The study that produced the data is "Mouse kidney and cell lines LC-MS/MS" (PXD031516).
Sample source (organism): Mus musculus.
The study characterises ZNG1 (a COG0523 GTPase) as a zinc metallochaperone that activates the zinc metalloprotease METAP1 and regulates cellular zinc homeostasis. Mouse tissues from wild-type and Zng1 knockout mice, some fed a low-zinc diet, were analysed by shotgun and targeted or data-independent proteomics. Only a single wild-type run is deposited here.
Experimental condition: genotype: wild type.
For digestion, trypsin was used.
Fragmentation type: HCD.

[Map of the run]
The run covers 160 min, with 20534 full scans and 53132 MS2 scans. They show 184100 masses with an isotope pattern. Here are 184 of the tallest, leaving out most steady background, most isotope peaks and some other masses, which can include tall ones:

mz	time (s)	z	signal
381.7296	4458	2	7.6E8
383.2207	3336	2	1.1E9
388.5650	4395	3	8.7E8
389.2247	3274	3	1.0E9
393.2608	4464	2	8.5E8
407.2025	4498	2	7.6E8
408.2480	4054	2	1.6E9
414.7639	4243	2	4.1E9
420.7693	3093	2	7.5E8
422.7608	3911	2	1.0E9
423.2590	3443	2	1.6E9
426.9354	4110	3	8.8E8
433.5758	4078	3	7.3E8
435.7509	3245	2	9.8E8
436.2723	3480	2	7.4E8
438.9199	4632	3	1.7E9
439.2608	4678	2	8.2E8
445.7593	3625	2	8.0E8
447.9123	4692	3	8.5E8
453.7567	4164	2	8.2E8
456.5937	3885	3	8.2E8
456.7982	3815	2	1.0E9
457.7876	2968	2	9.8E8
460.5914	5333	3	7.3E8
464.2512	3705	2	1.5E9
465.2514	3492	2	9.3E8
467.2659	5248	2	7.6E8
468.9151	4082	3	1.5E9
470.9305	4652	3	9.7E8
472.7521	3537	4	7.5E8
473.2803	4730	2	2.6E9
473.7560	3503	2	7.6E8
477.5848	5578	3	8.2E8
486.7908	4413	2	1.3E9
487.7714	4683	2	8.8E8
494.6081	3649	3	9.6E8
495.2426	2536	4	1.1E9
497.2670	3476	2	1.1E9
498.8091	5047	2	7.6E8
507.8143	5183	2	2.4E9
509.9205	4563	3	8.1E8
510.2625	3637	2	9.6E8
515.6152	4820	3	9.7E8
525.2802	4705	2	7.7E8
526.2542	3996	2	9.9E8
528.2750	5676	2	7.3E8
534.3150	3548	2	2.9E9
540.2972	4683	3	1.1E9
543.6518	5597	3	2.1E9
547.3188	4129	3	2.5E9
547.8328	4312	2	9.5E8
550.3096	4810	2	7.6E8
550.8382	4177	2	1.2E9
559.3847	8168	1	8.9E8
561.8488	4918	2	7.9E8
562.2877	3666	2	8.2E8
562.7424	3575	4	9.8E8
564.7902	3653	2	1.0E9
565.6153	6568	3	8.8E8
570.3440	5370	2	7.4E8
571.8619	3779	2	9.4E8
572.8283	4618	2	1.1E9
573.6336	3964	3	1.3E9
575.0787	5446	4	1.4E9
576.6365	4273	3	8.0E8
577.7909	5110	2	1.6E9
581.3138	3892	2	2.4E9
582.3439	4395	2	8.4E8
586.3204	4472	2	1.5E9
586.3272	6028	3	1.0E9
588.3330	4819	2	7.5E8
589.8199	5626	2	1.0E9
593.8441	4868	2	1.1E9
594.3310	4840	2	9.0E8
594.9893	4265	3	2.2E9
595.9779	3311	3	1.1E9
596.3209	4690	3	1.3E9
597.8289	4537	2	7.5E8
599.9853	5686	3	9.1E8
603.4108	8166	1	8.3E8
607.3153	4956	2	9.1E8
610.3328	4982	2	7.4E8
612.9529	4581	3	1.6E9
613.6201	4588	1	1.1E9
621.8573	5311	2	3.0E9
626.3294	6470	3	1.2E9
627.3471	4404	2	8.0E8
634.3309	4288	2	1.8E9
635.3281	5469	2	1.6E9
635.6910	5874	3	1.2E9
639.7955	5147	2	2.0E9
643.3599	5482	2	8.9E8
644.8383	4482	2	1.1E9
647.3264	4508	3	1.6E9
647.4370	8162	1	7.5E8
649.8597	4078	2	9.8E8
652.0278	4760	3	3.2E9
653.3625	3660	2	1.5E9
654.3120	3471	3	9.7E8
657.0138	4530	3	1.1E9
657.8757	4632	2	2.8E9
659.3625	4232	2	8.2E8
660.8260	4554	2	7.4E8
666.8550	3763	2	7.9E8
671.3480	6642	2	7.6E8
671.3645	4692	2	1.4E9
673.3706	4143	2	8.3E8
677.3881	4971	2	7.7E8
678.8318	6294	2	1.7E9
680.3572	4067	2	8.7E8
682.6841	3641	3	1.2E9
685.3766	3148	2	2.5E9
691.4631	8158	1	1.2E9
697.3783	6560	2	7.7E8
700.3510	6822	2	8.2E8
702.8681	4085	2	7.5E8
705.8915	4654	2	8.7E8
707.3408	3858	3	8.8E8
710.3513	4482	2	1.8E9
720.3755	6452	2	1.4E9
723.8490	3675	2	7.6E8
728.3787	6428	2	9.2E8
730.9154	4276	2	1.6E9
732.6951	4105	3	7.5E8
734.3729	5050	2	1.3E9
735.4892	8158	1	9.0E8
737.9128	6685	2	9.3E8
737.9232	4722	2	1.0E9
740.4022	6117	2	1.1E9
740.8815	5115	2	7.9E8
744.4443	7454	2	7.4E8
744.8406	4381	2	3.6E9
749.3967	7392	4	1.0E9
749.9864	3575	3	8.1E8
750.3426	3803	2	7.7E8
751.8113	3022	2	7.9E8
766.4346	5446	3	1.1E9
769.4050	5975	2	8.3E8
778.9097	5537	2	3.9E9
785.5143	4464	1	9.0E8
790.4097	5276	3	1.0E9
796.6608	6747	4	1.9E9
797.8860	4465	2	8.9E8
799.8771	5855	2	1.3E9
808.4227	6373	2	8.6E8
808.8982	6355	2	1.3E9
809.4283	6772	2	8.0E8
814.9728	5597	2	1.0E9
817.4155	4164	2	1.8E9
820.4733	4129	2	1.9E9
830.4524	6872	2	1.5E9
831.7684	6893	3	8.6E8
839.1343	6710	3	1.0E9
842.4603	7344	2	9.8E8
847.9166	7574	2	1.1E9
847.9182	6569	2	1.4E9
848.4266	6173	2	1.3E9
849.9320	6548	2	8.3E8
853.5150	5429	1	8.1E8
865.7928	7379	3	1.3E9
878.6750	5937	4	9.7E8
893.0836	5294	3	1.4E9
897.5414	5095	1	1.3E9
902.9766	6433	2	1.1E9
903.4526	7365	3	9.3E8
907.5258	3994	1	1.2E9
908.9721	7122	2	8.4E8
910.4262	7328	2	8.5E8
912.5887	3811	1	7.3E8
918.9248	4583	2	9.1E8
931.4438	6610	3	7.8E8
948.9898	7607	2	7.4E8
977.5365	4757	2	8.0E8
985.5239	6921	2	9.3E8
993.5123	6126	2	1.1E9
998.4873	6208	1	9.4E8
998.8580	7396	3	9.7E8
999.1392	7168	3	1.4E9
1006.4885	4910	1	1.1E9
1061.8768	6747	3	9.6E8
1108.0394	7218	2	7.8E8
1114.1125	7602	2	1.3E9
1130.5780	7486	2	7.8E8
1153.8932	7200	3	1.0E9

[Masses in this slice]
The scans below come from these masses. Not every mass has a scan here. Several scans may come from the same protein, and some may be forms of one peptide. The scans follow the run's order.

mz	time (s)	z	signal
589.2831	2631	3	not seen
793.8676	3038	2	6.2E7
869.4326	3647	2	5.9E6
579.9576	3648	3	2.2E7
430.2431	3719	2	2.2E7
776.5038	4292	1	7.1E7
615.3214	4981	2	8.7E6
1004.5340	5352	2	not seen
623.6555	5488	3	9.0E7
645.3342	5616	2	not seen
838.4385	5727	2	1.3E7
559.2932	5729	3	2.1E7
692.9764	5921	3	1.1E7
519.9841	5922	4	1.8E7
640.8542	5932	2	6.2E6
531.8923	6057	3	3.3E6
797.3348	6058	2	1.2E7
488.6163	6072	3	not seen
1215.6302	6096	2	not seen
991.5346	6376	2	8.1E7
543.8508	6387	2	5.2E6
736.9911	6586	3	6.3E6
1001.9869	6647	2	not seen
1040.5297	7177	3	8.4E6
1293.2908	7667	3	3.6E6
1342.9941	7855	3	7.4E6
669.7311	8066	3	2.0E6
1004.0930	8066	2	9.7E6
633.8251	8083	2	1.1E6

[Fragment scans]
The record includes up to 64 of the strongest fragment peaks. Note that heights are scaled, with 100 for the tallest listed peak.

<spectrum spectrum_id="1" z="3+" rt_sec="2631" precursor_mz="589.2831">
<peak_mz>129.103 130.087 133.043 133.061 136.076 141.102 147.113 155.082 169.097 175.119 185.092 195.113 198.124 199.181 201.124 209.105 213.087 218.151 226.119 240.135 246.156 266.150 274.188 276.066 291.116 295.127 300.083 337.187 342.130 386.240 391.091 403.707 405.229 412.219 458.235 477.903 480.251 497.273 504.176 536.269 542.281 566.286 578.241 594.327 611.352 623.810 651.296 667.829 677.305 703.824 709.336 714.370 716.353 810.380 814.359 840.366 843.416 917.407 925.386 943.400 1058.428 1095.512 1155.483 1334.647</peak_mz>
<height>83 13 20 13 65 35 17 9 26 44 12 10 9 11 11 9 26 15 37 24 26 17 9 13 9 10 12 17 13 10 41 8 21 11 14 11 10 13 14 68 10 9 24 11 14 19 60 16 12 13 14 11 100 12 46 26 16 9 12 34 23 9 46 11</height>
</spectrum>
Identified fragments:
y1+ 175.119
y2+ 274.188
y3+ 405.229
y4+ 536.269
y5+ 651.296
y6+ 814.359
y7+ 943.400
y8+ 1058.428
y9+ 1155.483
y9++ 578.241
b3+ 386.240
b5+ 611.352
b7++ 412.219
y7-H2O+ 925.386
b2-H2O+ 240.135
b5-NH3+ 594.327
b7-NH3++ 403.707
internal-PDE 342.130
imm Y 136.076
Interpretation: KEKPQPDEYDMMVR (0.99)
Protein: Nucleolar protein 14 (Nop14, Q8R3N1)

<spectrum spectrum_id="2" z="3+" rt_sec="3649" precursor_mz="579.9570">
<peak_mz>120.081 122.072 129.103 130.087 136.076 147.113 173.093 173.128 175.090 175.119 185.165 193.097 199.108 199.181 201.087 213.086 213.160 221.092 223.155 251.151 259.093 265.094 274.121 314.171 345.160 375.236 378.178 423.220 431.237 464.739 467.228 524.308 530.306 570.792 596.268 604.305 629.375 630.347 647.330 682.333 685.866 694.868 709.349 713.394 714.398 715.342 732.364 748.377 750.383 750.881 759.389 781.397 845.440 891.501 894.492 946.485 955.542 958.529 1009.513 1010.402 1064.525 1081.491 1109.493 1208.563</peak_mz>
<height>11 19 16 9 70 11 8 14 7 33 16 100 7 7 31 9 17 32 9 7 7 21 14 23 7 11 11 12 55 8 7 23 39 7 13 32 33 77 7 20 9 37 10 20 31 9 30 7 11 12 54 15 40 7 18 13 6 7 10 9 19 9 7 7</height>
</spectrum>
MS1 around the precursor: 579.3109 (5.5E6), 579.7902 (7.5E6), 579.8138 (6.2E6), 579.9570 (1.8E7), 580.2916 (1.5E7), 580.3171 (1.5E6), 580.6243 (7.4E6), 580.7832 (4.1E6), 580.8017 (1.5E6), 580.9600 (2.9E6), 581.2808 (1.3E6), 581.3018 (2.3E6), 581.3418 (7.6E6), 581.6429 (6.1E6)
Identified fragments:
y1+ 175.119
y4+ 431.237
y5+ 530.306
y6+ 629.375
y8+ 891.501
y9++ 524.308
y11++ 630.347
y12++ 694.868
y13++ 759.389
b2+ 221.092
b9+ 1109.493
b10+ 1208.563
y12-H2O++ 685.866
y13-H2O++ 750.383
y13-NH3++ 750.881
b10-NH3++ 596.268
b13-H2O++ 709.349
a2+ 193.097
a9+ 1081.491
internal-PD 213.086
internal-EE 259.093
imm Y 136.076
Interpretation: GYEEPDRYVVVGAQR (0.99)
Protein: Transferrin receptor protein 1 (Tfrc, Q62351)

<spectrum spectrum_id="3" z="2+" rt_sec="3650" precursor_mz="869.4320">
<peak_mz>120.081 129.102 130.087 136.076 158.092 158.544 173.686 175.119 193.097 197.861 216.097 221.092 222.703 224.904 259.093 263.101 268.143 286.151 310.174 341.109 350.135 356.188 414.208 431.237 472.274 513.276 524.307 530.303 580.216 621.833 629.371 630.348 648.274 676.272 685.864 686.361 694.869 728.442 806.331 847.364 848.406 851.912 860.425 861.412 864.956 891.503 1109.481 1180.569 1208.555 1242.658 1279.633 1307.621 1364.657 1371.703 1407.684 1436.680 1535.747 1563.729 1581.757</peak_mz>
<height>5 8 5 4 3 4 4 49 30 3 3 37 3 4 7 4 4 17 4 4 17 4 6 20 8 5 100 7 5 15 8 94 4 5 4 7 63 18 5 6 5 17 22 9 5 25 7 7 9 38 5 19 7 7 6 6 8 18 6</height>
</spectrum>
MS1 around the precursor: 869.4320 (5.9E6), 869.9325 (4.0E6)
Same neutral mass as scan 2, in a different charge state and at about the same time. Recurring here: scan 2's y1+, y4+, y5+, y6+, y8+, y9++, y11++ and y12++.
Identified fragments:
y1+ 175.119
y4+ 431.237
y5+ 530.303
y6+ 629.371
y7+ 728.442
y8+ 891.503
y9++ 524.307
y11++ 630.348
y12++ 694.869
b2+ 221.092
b3+ 350.135
b7+ 847.364
b9+ 1109.481
b10+ 1208.555
b11+ 1307.621
b12+ 1364.657
b14+ 1563.729
y1-NH3+ 158.092
y2-NH3+ 286.151
y4-NH3+ 414.208
y5-NH3+ 513.276
y11-NH3+ 1242.658
y11-NH3++ 621.833
y12-NH3+ 1371.703
y12-H2O++ 685.864
y12-NH3++ 686.361
a2+ 193.097
a10+ 1180.569
a11+ 1279.633
a14+ 1535.747
precursor-H2O++ 860.425
internal-EE 259.093
imm Y 136.076
Interpretation: GYEEPDRYVVVGAQR (0.99)
Protein: Transferrin receptor protein 1 (Tfrc, Q62351)

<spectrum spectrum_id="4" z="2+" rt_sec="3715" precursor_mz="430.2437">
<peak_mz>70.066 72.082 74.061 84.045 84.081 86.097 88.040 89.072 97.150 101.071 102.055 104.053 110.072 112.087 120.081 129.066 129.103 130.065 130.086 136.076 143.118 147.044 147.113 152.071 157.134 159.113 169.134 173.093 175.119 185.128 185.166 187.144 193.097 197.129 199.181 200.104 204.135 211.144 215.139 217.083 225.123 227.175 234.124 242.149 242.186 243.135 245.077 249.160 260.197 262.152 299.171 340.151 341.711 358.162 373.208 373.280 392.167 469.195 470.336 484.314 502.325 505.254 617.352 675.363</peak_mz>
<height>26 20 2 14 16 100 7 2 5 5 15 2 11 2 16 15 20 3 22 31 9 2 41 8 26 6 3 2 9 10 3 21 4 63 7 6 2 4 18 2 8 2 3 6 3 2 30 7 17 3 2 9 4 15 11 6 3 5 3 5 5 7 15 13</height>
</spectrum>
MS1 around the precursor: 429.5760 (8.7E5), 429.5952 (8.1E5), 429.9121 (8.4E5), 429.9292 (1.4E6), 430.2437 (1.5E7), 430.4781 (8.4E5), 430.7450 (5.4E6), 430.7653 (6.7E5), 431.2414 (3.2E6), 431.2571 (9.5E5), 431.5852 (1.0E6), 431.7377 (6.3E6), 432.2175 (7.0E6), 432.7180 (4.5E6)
Identified fragments:
y1+ 147.113
y2+ 260.197
y3+ 373.280
y4+ 502.325
y5+ 617.352
b2+ 243.135
b3+ 358.162
y1-H2O+ 129.103
y1-NH3+ 130.086
y2-H2O+ 242.186
y4-H2O+ 484.314
b2-H2O+ 225.123
b3-H2O+ 340.151
b4-H2O+ 469.195
a1+ 102.055
a2+ 215.139
imm E-H2O 84.045
imm K-NH3 84.081
imm L/I 86.097
imm D 88.040
Interpretation: EIDELIK (0.95)
Protein: Ribosome maturation protein SBDS (Sbds, P70122) (or a close relative)

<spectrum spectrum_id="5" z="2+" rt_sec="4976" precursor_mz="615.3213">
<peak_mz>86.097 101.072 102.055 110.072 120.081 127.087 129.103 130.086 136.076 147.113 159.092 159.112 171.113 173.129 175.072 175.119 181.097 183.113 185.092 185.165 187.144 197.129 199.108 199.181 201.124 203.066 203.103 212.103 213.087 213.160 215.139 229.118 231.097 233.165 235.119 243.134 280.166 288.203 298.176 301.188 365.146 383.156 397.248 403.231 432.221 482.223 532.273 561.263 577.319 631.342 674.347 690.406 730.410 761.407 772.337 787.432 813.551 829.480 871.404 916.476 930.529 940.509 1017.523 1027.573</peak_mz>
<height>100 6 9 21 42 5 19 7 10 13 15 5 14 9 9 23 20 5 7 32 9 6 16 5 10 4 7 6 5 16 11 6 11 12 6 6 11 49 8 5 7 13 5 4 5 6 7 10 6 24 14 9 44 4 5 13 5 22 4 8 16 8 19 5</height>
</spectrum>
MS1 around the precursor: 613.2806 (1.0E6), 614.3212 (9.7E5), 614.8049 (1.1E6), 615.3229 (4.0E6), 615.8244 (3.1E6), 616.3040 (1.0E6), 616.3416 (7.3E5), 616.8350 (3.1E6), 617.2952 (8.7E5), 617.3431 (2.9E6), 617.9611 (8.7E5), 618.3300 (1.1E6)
Identified fragments:
y1+ 175.119
y2+ 288.203
y3+ 403.231
y4+ 532.273
y5+ 631.342
y6+ 730.410
y7+ 829.480
y8+ 930.529
y9+ 1027.573
b2+ 203.066
b4-H2O+ 383.156
b5-H2O+ 482.223
a2+ 175.072
internal-PTV-H2O 280.166
internal-PTV 298.176
internal-PTVV 397.248
imm L/I 86.097
imm E 102.055
Interpretation: DSPTVVVEDLR (0.99)
Protein: Arf-GAP with coiled-coil, ANK repeat and PH domain-containing protein 2 (Acap2, Q6ZQK5)
Probable second peptide in the scan: VLTELLEQER (2+), giving b2+ 213.160, y3+ 432.221, y4+ 561.263, y5+ 674.347, y6+ 787.432, y7+ 916.476, y8+ 1017.523

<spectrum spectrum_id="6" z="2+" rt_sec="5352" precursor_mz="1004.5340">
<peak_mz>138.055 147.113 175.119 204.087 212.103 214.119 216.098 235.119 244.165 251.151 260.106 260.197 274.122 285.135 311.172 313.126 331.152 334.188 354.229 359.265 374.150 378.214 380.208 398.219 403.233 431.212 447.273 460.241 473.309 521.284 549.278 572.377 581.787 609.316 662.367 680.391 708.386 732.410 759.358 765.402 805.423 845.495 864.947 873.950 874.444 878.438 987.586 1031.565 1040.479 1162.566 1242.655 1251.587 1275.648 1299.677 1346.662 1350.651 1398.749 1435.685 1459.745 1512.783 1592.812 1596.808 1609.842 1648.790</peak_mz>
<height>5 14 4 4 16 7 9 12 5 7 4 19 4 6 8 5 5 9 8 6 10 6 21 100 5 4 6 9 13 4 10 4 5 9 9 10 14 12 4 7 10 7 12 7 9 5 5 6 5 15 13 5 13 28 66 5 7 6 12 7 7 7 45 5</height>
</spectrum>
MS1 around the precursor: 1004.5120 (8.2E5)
Identified fragments:
y1+ 147.113
y2+ 260.197
y3+ 359.265
y4+ 473.309
y5+ 572.377
y6+ 732.410
y7+ 845.495
y9+ 1031.565
y11+ 1242.655
y12+ 1299.677
y13+ 1398.749
y14+ 1512.783
y15+ 1609.842
y15++ 805.423
y16++ 873.950
b3+ 398.219
b5+ 609.316
b6+ 708.386
b7+ 765.402
b11+ 1162.566
b11++ 581.787
b12+ 1275.648
b13+ 1435.685
b15+ 1648.790
b16++ 874.444
y15-NH3+ 1592.812
y16-H2O++ 864.947
b3-H2O+ 380.208
b14-NH3++ 759.358
a6+ 680.391
internal-PN 212.103
internal-NV 214.119
internal-HP 235.119
internal-C(cam)V 260.106
internal-IC(cam) 274.122
internal-FH 285.135
internal-PNV 311.172
internal-C(cam)VN 374.150
Interpretation: IFHPNVGPNGEIC(cam)VNVLK at M+1 (0.99)
Protein: Ubiquitin-conjugating enzyme E2 S (Ube2s, Q921J4)

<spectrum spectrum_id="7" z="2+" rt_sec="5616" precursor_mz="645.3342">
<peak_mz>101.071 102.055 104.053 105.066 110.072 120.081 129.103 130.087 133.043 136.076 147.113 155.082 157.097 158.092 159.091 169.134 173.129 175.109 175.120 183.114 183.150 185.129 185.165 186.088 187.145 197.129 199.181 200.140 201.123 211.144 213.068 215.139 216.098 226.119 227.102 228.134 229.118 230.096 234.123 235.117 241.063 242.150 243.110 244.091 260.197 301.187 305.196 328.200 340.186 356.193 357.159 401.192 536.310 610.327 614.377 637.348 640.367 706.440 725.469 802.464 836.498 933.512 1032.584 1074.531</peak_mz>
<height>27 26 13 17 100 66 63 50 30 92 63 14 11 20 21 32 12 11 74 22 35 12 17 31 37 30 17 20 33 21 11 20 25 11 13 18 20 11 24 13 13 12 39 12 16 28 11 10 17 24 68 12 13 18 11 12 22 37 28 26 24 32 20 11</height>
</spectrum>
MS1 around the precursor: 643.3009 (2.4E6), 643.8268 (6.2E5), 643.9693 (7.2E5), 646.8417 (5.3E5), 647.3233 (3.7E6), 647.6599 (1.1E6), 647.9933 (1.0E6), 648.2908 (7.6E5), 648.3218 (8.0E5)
Identified fragments:
y1+ 147.113
y2+ 260.197
y7+ 802.464
y8+ 933.512
y9+ 1032.584
b3+ 357.159
y1-H2O+ 129.103
y1-NH3+ 130.087
a1+ 133.043
a2+ 230.096
imm Q 101.071
imm M 104.053
Interpretation: C(cam)PVMSLQDVIK (0.99)
Protein: Nucleolar protein 14 (Nop14, Q8R3N1)

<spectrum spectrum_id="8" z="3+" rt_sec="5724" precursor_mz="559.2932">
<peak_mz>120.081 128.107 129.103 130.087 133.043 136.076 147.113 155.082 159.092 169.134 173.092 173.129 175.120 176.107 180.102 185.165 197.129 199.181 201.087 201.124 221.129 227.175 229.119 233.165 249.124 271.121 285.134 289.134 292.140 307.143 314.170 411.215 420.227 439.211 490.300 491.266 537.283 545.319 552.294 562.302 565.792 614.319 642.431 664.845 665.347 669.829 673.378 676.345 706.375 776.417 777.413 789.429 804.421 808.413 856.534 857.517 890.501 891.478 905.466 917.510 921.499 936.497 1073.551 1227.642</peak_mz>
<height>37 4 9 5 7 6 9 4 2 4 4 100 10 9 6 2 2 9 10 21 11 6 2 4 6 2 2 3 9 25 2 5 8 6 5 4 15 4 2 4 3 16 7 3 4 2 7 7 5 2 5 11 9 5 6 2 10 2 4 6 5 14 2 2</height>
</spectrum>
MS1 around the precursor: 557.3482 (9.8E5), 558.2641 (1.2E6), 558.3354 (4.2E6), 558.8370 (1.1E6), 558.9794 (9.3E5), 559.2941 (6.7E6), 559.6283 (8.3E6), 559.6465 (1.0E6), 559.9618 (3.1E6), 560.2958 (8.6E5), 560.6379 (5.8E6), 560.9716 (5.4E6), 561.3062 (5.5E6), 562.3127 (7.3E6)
Identified fragments:
y1+ 147.113
y2+ 307.143
y3+ 420.227
y4+ 491.266
y5+ 562.302
y6+ 676.345
y7+ 789.429
y8+ 936.497
y9+ 1073.551
y9++ 537.283
y10++ 565.792
y11++ 614.319
y12++ 664.845
b2+ 201.124
y1-H2O+ 129.103
y1-NH3+ 130.087
y2-H2O+ 289.134
a2+ 173.129
internal-PG 155.082
internal-FT-CO 221.129
internal-FT 249.124
internal-HF 285.134
internal-PGH 292.140
internal-PGHF 439.211
internal-PGHFI 552.294
imm F 120.081
imm C(cam) 133.043
y12++ iso1 665.347
Interpretation: SLFTPGHFINAALC(cam)K (0.99)
Protein: Nuclear pore complex protein Nup160 (Nup160, Q9Z0W3)

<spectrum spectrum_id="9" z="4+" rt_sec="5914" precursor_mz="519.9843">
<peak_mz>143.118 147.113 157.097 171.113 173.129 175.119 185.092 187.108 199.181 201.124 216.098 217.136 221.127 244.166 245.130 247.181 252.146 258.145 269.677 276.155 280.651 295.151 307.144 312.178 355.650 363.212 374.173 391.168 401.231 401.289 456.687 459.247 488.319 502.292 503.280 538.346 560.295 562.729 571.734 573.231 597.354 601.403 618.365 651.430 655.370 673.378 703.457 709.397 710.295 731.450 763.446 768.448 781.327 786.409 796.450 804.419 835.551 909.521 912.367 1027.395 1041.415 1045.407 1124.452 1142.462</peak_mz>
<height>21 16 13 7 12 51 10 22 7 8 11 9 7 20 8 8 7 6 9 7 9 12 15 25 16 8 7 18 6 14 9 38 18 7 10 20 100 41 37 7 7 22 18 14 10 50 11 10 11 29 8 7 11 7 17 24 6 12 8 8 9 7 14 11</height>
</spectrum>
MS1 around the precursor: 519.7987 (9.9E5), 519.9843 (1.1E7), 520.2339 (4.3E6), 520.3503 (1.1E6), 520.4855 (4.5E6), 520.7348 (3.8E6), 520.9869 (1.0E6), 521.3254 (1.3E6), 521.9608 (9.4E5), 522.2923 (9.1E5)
Identified fragments:
y1+ 175.119
y2+ 312.178
y3+ 459.247
y4+ 560.295
y4++ 280.651
y5+ 673.378
y6+ 804.419
b2+ 185.092
b5+ 573.231
b6+ 710.295
b6++ 355.650
b7+ 781.327
b7++ 391.168
b8+ 912.367
b8++ 456.687
b9+ 1041.415
b10+ 1142.462
b10++ 571.734
y2-NH3+ 295.151
y5-H2O+ 655.370
y6-H2O+ 786.409
b10-H2O+ 1124.452
b10-H2O++ 562.729
a2+ 157.097
internal-SQ 216.098
internal-ML-CO 217.136
internal-ML 245.130
Interpretation: PSQMEHAMETMMLTFHR (0.99)
Protein: Protein S100-A10 (S100a10, P08207)

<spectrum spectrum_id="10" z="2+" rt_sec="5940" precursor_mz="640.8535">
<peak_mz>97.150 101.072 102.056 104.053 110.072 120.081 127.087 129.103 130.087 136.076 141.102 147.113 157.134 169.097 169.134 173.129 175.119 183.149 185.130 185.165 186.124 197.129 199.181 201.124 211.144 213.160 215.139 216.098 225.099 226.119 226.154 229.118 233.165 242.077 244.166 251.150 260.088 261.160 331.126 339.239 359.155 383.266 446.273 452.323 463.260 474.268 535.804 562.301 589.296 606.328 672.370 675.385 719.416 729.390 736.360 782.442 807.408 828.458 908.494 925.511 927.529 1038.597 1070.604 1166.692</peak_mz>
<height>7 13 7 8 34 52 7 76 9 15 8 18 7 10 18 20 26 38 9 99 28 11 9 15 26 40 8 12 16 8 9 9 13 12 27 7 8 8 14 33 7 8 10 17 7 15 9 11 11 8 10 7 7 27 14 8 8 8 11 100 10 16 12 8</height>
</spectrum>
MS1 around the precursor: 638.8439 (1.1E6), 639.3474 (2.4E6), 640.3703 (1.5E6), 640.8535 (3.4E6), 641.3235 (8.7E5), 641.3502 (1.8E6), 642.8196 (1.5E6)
Identified fragments:
y1+ 147.113
y2+ 244.166
y5+ 606.328
y6+ 719.416
b5+ 562.301
b6+ 675.385
y1-H2O+ 129.103
y1-NH3+ 130.087
y2-H2O+ 226.154
y5-NH3+ 589.296
a2+ 197.129
imm Q 101.072
imm H 110.072
imm F 120.081
Interpretation: (pyro)-QIISHLFSQPK (0.90)
Protein: Nuclear pore complex protein Nup160 (Nup160, Q9Z0W3)
Probable second peptide in the scan: KDDPLTNLNTAFDVAER (3+), giving y1+ 175.119, b3+ 359.155, y4+ 474.268, y6+ 736.360, y7+ 807.408

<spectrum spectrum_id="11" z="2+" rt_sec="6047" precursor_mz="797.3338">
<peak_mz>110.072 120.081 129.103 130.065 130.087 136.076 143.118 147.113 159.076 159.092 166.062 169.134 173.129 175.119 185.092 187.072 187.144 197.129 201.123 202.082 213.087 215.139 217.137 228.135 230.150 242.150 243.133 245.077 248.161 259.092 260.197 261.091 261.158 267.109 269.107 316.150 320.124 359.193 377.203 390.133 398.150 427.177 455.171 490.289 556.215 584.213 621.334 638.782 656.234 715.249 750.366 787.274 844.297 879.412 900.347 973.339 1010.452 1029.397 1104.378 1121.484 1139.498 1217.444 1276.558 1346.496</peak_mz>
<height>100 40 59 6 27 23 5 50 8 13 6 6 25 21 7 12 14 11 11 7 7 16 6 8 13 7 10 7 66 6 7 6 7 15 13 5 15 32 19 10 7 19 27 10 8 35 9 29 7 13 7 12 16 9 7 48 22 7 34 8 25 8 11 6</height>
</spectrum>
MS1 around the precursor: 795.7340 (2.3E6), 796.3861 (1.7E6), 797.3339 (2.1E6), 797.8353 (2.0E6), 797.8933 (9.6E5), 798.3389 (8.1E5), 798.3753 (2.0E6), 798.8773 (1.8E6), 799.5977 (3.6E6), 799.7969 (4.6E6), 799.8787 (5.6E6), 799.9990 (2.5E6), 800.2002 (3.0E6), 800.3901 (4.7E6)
Identified fragments:
y1+ 147.113
y2+ 248.161
y3+ 377.203
y4+ 490.289
y5+ 621.334
y6+ 750.366
y7+ 879.412
y8+ 1010.452
y9+ 1139.498
y10+ 1276.558
y10++ 638.782
b2+ 187.072
b4+ 455.171
b5+ 584.213
b6+ 715.249
b7+ 844.297
b8+ 973.339
b9+ 1104.378
b11+ 1346.496
y1-H2O+ 129.103
y1-NH3+ 130.087
y2-H2O+ 230.150
y3-H2O+ 359.193
y9-H2O+ 1121.484
a2+ 159.076
a4+ 427.177
a5+ 556.215
internal-IE-CO 215.139
internal-IE 243.133
internal-EE 259.092
internal-EM 261.091
internal-HE 267.109
internal-MH 269.107
internal-EME 390.133
internal-MHE 398.150
imm H 110.072
Interpretation: DAMHEMEEMIETK (0.99)
Protein: Nucleolar protein 14 (Nop14, Q8R3N1)

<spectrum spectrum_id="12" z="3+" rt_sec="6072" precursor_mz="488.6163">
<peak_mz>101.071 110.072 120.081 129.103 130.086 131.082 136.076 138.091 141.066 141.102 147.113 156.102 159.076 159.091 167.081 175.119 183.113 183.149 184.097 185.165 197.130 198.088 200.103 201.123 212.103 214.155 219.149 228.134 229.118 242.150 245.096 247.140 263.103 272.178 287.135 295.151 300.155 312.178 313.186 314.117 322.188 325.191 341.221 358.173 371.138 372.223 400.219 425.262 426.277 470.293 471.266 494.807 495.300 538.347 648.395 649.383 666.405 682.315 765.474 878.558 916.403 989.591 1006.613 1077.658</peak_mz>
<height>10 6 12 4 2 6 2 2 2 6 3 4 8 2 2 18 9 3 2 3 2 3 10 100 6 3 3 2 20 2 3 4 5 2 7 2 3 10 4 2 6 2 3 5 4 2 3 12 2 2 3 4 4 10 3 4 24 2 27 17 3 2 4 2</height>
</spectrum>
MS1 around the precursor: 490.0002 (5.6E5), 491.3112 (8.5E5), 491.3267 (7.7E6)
Identified fragments:
y1+ 175.119
y2+ 312.178
y3+ 425.262
y4+ 538.347
y5+ 666.405
y6+ 765.474
y7+ 878.558
y8+ 1006.613
y9+ 1077.658
b2+ 229.118
b3+ 300.155
y2-NH3+ 295.151
y5-NH3+ 649.383
y5-NH3++ 325.191
y8-NH3+ 989.591
y8-NH3++ 495.300
a2+ 201.123
internal-AS-CO 131.082
internal-AS-H2O 141.066
internal-AS 159.076
internal-AQ 200.103
internal-QL-CO 214.155
internal-VQ 228.134
internal-QL 242.150
internal-SAQ 287.135
internal-AQL 313.186
internal-QLV 341.221
internal-ASAQ 358.173
internal-SAQL 400.219
imm Q 101.071
imm H 110.072
Interpretation: DLASAQLVQILHR (0.99)
Protein: Rap1 GTPase-GDP dissociation stimulator 1 (Rap1gds1, E9Q912)

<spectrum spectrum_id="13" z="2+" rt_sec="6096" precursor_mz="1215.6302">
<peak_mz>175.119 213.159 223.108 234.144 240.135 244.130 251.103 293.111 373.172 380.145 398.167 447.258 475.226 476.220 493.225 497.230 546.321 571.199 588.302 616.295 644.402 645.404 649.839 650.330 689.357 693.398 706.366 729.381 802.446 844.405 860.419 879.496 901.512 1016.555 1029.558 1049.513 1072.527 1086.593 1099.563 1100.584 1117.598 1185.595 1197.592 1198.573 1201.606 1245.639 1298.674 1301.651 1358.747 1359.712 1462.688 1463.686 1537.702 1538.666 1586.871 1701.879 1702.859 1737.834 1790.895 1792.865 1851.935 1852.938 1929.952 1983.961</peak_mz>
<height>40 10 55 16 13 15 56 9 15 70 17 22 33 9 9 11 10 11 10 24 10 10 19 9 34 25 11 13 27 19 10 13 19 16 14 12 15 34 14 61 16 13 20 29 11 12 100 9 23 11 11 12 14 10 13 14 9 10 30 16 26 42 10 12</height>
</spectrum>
Identified fragments:
y2+ 234.144
y4+ 447.258
y5+ 546.321
y6+ 693.398
y8+ 879.496
y9+ 1016.555
y10+ 1117.598
y11+ 1245.639
y12+ 1358.747
y14+ 1586.871
y15+ 1701.879
y18++ 1029.558
b3+ 244.130
b4+ 373.172
b6+ 616.295
b7+ 729.381
b8+ 844.405
b10+ 1072.527
b11+ 1185.595
b16+ 1737.834
b19++ 1049.513
y10-NH3+ 1100.584
b16-H2O++ 860.419
a6+ 588.302
Interpretation: SGVEKDLDEVLQTHSVFVNVSK (0.99)
Protein: Ribosome maturation protein SBDS (Sbds, P70122)

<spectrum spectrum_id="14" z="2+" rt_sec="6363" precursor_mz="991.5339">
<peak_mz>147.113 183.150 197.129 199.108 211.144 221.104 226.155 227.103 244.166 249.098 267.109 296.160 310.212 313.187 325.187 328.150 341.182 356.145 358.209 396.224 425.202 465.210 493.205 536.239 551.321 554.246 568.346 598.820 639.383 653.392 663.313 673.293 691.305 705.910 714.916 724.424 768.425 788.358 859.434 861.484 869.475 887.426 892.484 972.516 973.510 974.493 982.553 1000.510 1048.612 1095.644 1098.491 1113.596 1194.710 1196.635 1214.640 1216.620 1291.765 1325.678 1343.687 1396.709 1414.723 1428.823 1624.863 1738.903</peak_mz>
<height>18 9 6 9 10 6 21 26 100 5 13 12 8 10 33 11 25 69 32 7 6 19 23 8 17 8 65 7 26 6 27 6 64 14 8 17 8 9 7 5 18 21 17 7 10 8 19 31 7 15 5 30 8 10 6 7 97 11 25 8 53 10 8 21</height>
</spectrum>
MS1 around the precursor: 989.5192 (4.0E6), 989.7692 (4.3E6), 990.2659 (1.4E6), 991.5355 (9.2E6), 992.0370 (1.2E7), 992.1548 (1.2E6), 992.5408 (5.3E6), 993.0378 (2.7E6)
Identified fragments: no ion series assigned
Interpretation: no reliable match

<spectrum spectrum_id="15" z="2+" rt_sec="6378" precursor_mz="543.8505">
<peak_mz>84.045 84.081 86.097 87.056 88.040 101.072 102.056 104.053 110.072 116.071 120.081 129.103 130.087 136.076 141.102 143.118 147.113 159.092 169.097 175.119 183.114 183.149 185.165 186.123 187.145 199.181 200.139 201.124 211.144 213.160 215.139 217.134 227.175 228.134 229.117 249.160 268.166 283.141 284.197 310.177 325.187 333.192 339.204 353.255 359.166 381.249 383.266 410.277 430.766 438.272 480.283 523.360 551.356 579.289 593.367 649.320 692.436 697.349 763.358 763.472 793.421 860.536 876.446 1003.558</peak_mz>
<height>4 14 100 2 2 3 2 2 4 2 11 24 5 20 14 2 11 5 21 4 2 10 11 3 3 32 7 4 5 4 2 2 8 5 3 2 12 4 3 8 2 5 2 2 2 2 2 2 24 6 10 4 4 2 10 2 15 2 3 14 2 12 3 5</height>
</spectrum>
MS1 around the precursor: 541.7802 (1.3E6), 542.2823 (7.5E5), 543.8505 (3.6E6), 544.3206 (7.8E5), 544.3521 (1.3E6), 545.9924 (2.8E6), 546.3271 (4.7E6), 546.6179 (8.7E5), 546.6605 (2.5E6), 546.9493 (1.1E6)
Identified fragments:
y1+ 147.113
y2+ 310.177
y4+ 480.283
y5+ 593.367
y6+ 692.436
y7+ 763.472
y8++ 430.766
b2+ 227.175
y1-H2O+ 129.103
y1-NH3+ 130.087
a2+ 199.181
internal-PA-CO 141.102
internal-PA 169.097
internal-LP-CO 183.149
internal-VL-CO 185.165
internal-LP 211.144
internal-VL 213.160
internal-PAV 268.166
internal-AVL 284.197
internal-LPAV 381.249
internal-VLGL 383.266
internal-PAVLG 438.272
internal-PAVLGL 551.356
imm K-NH3 84.081
imm L/I 86.097
imm Y 136.076
Interpretation: LLPAVLGLYK (0.99)
Protein: Maestro heat-like repeat-containing protein family member 1 (Mroh1, E0CZ22)

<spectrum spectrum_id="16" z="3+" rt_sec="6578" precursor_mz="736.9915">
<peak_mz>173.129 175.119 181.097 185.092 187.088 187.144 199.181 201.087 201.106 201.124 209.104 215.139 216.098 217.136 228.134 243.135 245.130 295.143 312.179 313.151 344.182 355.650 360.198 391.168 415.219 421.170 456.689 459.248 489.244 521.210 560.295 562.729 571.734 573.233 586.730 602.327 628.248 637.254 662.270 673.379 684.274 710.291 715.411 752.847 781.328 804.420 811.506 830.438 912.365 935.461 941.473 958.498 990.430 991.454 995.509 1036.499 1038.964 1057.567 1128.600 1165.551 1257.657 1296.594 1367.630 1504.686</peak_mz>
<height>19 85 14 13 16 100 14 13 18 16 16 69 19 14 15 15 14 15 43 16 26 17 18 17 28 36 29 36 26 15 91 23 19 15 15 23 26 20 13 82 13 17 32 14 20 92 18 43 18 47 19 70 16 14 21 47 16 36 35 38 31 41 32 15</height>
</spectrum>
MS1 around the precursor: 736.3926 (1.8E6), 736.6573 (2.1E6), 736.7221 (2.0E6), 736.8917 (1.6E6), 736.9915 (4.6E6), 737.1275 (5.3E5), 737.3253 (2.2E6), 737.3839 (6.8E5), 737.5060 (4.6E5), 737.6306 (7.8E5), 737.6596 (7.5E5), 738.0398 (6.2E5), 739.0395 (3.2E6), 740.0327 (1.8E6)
Identified fragments:
y1+ 175.119
y2+ 312.179
y3+ 459.248
y4+ 560.295
y5+ 673.379
y6+ 804.420
y7+ 935.461
y8+ 1036.499
y9+ 1165.551
y10+ 1296.594
y11+ 1367.630
y12+ 1504.686
y12++ 752.847
y16++ 990.430
y17++ 1038.964
b7++ 421.170
b8+ 912.365
b8++ 456.689
b10++ 586.730
b11++ 637.254
b11-H2O++ 628.248
a2+ 201.106
internal-PS 185.092
internal-LT-CO 187.144
internal-HA 209.104
internal-LT 215.139
internal-SQ 216.098
internal-ML-CO 217.136
internal-ML 245.130
internal-PSQ 313.151
internal-PSQME 573.233
internal-PSQMEH 710.291
Interpretation: MPSQMEHAMETMMLTFHR at M+1 (0.99)
Protein: Protein S100-A10 (S100a10, P08207)

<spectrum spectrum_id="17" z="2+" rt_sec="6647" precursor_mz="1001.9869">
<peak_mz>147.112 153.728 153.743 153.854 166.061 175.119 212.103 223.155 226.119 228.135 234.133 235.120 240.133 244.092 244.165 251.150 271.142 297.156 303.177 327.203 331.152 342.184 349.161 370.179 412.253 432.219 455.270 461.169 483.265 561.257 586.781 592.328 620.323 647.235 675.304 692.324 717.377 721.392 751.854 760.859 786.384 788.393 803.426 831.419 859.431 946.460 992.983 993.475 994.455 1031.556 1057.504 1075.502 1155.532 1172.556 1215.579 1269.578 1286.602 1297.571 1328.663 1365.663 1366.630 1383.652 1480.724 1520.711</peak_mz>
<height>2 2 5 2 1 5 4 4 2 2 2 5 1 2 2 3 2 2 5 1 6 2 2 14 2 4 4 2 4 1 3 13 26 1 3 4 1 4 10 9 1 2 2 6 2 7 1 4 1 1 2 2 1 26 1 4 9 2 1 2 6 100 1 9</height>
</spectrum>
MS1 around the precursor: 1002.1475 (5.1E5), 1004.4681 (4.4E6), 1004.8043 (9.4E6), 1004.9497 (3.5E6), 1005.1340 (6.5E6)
Identified fragments:
y1+ 175.119
y3+ 303.177
y4+ 432.219
y5+ 561.257
y6+ 675.304
y7+ 788.393
y8+ 859.431
y9+ 946.460
y10+ 1075.502
y11+ 1172.556
y11++ 586.781
y12+ 1286.602
y13+ 1383.652
y13++ 692.324
y14+ 1520.711
y14++ 760.859
b3+ 370.179
b4+ 483.265
b5+ 620.323
b6+ 717.377
b7+ 831.419
b9+ 1057.504
b11+ 1215.579
b12+ 1328.663
b14++ 786.384
y11-NH3+ 1155.532
y12-NH3+ 1269.578
y13-NH3+ 1366.630
y14-H2O++ 751.854
a3+ 342.184
a4+ 455.270
a5+ 592.328
a7+ 803.426
precursor-H2O++ 992.983
precursor-NH3++ 993.475
internal-PN 212.103
internal-IH-CO 223.155
internal-LN 228.135
internal-HP 235.120
internal-NE 244.092
internal-IH 251.150
internal-HPN 349.161
Interpretation: C(pyrocam)LLIHPNPESALNEEAGR (0.70)
Protein: Ubiquitin-conjugating enzyme E2 S (Ube2s, Q921J4), if the peptide is right

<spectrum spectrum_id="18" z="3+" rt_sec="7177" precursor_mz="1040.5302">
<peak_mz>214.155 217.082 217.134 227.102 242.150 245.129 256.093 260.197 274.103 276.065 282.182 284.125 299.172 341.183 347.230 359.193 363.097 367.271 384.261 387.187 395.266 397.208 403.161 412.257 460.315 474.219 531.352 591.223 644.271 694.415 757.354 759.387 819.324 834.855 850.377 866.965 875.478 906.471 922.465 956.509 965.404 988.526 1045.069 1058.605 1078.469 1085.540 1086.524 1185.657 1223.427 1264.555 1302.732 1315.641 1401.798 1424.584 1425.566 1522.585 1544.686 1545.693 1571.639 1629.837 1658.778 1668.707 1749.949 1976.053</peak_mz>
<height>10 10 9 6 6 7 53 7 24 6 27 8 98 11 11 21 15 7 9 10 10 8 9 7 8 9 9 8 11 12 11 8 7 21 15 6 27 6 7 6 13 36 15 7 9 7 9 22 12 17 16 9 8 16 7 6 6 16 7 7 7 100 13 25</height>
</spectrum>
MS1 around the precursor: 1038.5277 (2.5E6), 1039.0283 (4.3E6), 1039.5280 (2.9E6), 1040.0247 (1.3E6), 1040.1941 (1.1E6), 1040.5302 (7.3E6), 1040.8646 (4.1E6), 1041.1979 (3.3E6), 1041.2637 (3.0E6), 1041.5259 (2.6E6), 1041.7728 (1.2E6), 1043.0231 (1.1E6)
Identified fragments:
y2+ 260.197
y3+ 347.230
y4+ 460.315
y5+ 531.352
y6+ 694.415
y9+ 1058.605
y11+ 1302.732
y12+ 1401.798
y15+ 1749.949
y15++ 875.478
y17+ 1976.053
y17++ 988.526
y18++ 1045.069
y21++ 1185.657
b2+ 217.082
b3+ 274.103
b4+ 387.187
b5+ 474.219
y15-NH3++ 866.965
b3-H2O+ 256.093
a4+ 359.193
internal-PAL 282.182
internal-DPA 284.125
internal-SC(cam)D 363.097
internal-PALL 395.266
internal-DPAL 397.208
Interpretation: DTGISC(cam)DPALLPEPNHVMLNHLYALSIK at M+1 (0.99)
Protein: 5'-AMP-activated protein kinase subunit beta-1 (Prkab1, Q9R078)

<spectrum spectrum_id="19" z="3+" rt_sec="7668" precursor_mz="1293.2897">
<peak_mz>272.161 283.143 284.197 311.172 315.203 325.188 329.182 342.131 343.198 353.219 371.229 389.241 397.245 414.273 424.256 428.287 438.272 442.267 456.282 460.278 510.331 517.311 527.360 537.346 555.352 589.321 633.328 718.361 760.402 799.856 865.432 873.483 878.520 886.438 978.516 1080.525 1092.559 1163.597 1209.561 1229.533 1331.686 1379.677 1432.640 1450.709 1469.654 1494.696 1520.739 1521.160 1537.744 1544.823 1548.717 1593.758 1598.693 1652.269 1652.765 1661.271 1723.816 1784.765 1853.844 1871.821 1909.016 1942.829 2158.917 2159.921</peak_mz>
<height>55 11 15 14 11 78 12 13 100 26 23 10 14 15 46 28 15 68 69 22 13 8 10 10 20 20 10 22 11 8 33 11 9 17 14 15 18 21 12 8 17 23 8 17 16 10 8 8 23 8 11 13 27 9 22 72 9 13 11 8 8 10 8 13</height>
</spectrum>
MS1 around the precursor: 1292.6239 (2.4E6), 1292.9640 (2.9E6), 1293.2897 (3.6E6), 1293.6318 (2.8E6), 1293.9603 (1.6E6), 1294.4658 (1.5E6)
Identified fragments:
y3+ 389.241
y4+ 460.278
y5+ 589.321
y6+ 718.361
y7+ 865.432
y8+ 978.516
y9+ 1092.559
y10+ 1163.597
y12+ 1379.677
y13+ 1450.709
y14+ 1537.744
y15+ 1723.816
y27++ 1548.717
y29++ 1661.271
b3+ 272.161
b4+ 343.198
b5+ 456.282
b6+ 555.352
y3-H2O+ 371.229
y4-H2O+ 442.267
y29-H2O++ 1652.269
b4-H2O+ 325.188
b5-H2O+ 438.272
b6-H2O+ 537.346
a4+ 315.203
a5+ 428.287
a6+ 527.360
internal-PQG 283.143
internal-ALV 284.197
internal-GGPV 311.172
y29-H2O++ iso1 1652.765
Interpretation: AISALVPQGGPVLC(cam)RDEMEEWSASEANLFEEALEK at M+2 (0.99)
Protein: Metastasis-associated protein MTA1 (Mta1, Q8K4B0)

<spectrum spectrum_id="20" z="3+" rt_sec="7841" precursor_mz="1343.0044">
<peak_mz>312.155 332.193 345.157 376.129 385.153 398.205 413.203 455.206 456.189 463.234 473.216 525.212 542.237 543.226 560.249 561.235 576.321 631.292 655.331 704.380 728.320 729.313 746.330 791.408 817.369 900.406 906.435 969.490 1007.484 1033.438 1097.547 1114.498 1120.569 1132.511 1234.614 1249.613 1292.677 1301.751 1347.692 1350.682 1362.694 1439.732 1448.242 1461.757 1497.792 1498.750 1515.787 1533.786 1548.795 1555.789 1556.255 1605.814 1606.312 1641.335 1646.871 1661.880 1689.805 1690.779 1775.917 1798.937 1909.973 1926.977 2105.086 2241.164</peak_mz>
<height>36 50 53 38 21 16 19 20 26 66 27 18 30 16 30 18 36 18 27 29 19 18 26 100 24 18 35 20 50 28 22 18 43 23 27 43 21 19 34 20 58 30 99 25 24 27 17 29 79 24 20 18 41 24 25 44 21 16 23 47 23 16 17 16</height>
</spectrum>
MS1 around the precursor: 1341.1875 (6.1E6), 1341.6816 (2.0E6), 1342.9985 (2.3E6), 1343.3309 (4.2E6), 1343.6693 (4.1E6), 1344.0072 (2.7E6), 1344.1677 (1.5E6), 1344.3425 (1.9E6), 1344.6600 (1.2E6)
Identified fragments:
y3+ 332.193
y4+ 463.234
y5+ 576.321
y7+ 704.380
y8+ 791.408
y9+ 906.435
y10+ 1007.484
y11+ 1120.569
y12+ 1249.613
y13+ 1362.694
y14+ 1461.757
y15+ 1548.795
y16+ 1661.880
y17+ 1798.937
y21+ 2241.164
y24++ 1292.677
y27++ 1448.242
y30++ 1605.814
y31++ 1641.335
b3+ 345.157
b4+ 473.216
b6+ 746.330
b7+ 817.369
b9+ 1033.438
b10+ 1132.511
y18-NH3+ 1909.973
y27-NH3++ 1439.732
b4-H2O+ 455.206
b4-NH3+ 456.189
b6-H2O+ 728.320
b8-H2O+ 900.406
b10-H2O+ 1114.498
internal-DVP 312.155
internal-SQC(cam) 376.129
internal-TDVP 413.203
internal-PVDTLE 655.331
y30++ iso1 1606.312
Interpretation: WASQC(cam)LATDVPVDTLESNLQHLSVLELTDSGALMANK (0.99)
Protein: Nuclear pore complex protein Nup160 (Nup160, Q9Z0W3)

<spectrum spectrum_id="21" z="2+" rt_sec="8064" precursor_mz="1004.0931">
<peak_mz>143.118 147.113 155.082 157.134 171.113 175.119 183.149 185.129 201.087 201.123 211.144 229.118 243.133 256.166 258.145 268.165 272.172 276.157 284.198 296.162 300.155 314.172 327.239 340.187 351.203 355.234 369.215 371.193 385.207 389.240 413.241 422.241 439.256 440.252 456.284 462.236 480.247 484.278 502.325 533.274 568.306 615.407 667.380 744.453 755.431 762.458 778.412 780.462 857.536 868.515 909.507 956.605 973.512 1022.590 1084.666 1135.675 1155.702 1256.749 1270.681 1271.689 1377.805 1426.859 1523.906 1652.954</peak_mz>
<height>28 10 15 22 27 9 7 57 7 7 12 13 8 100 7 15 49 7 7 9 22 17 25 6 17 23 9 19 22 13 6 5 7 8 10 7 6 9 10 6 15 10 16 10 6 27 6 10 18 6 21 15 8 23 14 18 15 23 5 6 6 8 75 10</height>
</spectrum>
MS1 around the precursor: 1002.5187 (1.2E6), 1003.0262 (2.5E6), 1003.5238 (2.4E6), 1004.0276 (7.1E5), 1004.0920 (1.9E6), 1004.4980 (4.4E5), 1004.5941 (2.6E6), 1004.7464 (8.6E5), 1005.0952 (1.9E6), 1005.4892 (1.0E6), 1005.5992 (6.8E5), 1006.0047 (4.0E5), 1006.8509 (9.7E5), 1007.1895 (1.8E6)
Identified fragments:
y1+ 147.113
y2+ 276.157
y3+ 389.240
y4+ 502.325
y5+ 615.407
y6+ 744.453
y7+ 857.536
y8+ 956.605
y9+ 1084.666
y10+ 1155.702
y11+ 1256.749
y13+ 1426.859
y14+ 1523.906
y14++ 762.458
y15+ 1652.954
b2+ 185.129
b3+ 256.166
b4+ 355.234
b5+ 484.278
y2-H2O+ 258.145
a2+ 157.134
a4+ 327.239
a5+ 456.284
internal-AV-CO 143.118
internal-PG 155.082
internal-AV 171.113
internal-VE-CO 201.123
internal-VE 229.118
internal-LE 243.133
internal-PGL 268.165
internal-LAV 284.198
internal-AVE 300.155
internal-PGLT 369.215
internal-LAVE 413.241
internal-PGLTA 440.252
Interpretation: ALAVEPGLTAQVLELLLEK (0.99)
Protein: Maestro heat-like repeat-containing protein family member 1 (Mroh1, E0CZ22)

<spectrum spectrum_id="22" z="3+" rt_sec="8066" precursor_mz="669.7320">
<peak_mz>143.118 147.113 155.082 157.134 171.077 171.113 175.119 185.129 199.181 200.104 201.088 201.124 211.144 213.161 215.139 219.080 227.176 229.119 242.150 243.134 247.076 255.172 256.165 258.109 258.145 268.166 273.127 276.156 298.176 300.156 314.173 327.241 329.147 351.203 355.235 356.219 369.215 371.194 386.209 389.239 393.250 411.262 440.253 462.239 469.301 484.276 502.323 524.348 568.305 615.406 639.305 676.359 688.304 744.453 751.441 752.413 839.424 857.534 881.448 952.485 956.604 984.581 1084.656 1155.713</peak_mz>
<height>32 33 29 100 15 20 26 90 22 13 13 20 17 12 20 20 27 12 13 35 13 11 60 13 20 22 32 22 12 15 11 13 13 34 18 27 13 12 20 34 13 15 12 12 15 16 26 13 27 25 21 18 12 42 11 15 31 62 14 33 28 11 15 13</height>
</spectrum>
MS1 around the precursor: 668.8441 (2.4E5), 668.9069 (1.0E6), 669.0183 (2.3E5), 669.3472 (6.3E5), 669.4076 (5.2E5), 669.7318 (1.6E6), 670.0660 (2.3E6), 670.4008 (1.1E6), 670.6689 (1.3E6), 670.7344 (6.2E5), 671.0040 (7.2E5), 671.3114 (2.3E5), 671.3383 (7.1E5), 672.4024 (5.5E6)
The same neutral mass as scan 21, at another charge and at about the same time. The peaks in common include that scan's y2+, y3+, y4+, y5+, y6+, y7+, y8+ and y9+.
Identified fragments:
y1+ 147.113
y2+ 276.156
y3+ 389.239
y4+ 502.323
y5+ 615.406
y6+ 744.453
y7+ 857.534
y8+ 956.604
y9+ 1084.656
b2+ 185.129
b3+ 256.165
b4+ 355.235
b5+ 484.276
b8+ 751.441
y2-H2O+ 258.145
a2+ 157.134
a4+ 327.241
internal-AV-CO 143.118
internal-PG 155.082
internal-AV 171.113
internal-LL-CO 199.181
internal-AQ 200.104
internal-VE-CO 201.124
internal-VL 213.161
internal-LT 215.139
internal-LL 227.176
internal-VE 229.119
internal-LE 243.134
internal-PGL 268.166
internal-AVE 300.156
internal-LEL 356.219
internal-PGLT 369.215
internal-PGLTA 440.253
internal-LELL 469.301
internal-PGLTAQ 568.305
Interpretation: ALAVEPGLTAQVLELLLEK (0.99)
Protein: Maestro heat-like repeat-containing protein family member 1 (Mroh1, E0CZ22)

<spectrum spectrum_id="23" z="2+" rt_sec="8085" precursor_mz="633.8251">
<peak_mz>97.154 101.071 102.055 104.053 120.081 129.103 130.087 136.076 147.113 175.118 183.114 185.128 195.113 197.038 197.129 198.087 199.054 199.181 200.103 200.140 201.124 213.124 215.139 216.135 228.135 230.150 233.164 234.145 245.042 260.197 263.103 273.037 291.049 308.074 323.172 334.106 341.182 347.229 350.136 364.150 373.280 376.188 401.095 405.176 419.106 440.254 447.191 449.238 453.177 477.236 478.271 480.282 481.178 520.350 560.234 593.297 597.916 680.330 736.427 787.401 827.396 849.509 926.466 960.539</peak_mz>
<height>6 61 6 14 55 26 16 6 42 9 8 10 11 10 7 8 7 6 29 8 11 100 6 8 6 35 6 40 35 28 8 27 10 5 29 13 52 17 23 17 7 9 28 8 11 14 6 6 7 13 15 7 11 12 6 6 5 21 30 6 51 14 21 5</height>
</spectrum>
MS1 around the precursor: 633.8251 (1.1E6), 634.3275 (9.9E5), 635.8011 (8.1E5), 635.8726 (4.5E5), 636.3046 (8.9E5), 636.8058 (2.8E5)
Identified fragments:
y1+ 147.113
y2+ 234.145
y3+ 347.229
y4+ 478.271
y5+ 593.297
y6+ 680.330
y7+ 827.396
y8+ 926.466
b2+ 213.124
b3+ 341.182
b4+ 440.254
y1-H2O+ 129.103
y1-NH3+ 130.087
y2-H2O+ 216.135
b2-H2O+ 195.113
b3-H2O+ 323.172
a2+ 185.128
internal-IS-H2O 183.114
internal-AQ 200.103
internal-QV-CO 200.140
internal-IS 201.124
internal-QV 228.135
internal-SDM 334.106
internal-FSD 350.136
internal-SDMI 447.191
internal-FSDM 481.178
imm Q 101.071
imm M 104.053
imm F 120.081
Interpretation: (fo)-LAQVFSDMISK (0.85)
Protein: Transferrin receptor protein 1 (Tfrc, Q62351)

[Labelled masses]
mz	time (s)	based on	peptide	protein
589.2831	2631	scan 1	KEKPQPDEYDMMVR	Nop14
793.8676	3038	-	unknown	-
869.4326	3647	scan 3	GYEEPDRYVVVGAQR	Tfrc
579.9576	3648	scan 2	GYEEPDRYVVVGAQR	Tfrc
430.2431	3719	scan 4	EIDELIK	Sbds (or a close relative)
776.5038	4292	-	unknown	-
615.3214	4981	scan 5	DSPTVVVEDLR	Acap2
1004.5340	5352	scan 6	IFHPNVGPNGEIC(cam)VNVLK at M+1	Ube2s
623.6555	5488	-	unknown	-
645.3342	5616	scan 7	C(cam)PVMSLQDVIK	Nop14
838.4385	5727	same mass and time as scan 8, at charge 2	SLFTPGHFINAALC(cam)K	Nup160
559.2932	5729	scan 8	SLFTPGHFINAALC(cam)K	Nup160
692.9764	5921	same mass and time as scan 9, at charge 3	PSQMEHAMETMMLTFHR	S100a10
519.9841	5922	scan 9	PSQMEHAMETMMLTFHR	S100a10
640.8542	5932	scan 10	(pyro)-QIISHLFSQPK	Nup160
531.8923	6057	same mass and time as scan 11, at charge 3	DAMHEMEEMIETK	Nop14
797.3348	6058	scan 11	DAMHEMEEMIETK	Nop14
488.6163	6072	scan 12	DLASAQLVQILHR	Rap1gds1
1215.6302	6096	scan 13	SGVEKDLDEVLQTHSVFVNVSK	Sbds
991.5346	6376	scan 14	unknown	-
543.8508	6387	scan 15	LLPAVLGLYK	Mroh1
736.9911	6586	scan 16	MPSQMEHAMETMMLTFHR at M+1	S100a10
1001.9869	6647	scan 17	C(pyrocam)LLIHPNPESALNEEAGR (uncertain)	Ube2s, if the peptide is right
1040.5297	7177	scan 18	DTGISC(cam)DPALLPEPNHVMLNHLYALSIK at M+1	Prkab1
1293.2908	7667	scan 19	AISALVPQGGPVLC(cam)RDEMEEWSASEANLFEEALEK at M+2	Mta1
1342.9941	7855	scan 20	WASQC(cam)LATDVPVDTLESNLQHLSVLELTDSGALMANK	Nup160
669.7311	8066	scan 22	ALAVEPGLTAQVLELLLEK	Mroh1
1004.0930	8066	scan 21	ALAVEPGLTAQVLELLLEK	Mroh1
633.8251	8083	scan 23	(fo)-LAQVFSDMISK	Tfrc

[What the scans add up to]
- Scans 1, 7 and 11: 3 peptides of Nucleolar protein 14 (Nop14, Q8R3N1). These scans cover residues 243-256, 526-538 and 583-593 of its 860 residues.
- Scans 2, 3 and 23: 2 peptides of Transferrin receptor protein 1 (Tfrc, Q62351). These scans cover residues 397-411 and 432-442 of its 763 residues.
- Scans 4 and 13: 2 peptides of Ribosome maturation protein SBDS (Sbds, P70122). These scans cover residues 41-62 and 219-225 of its 250 residues. 1 of the peptides could also come from a close relative.
- Scans 8, 10 and 20: 3 peptides of Nuclear pore complex protein Nup160 (Nup160, Q9Z0W3). These scans cover residues 426-440, 744-780 and 800-810 of its 1402 residues.
- Scans 9 and 16: 2 peptides of Protein S100-A10 (S100a10, P08207). These scans cover residues 1-18 of its 97 residues.
- Scans 15, 21 and 22: 2 peptides of Maestro heat-like repeat-containing protein family member 1 (Mroh1, E0CZ22). These scans cover residues 266-275 and 1150-1168 of its 1640 residues.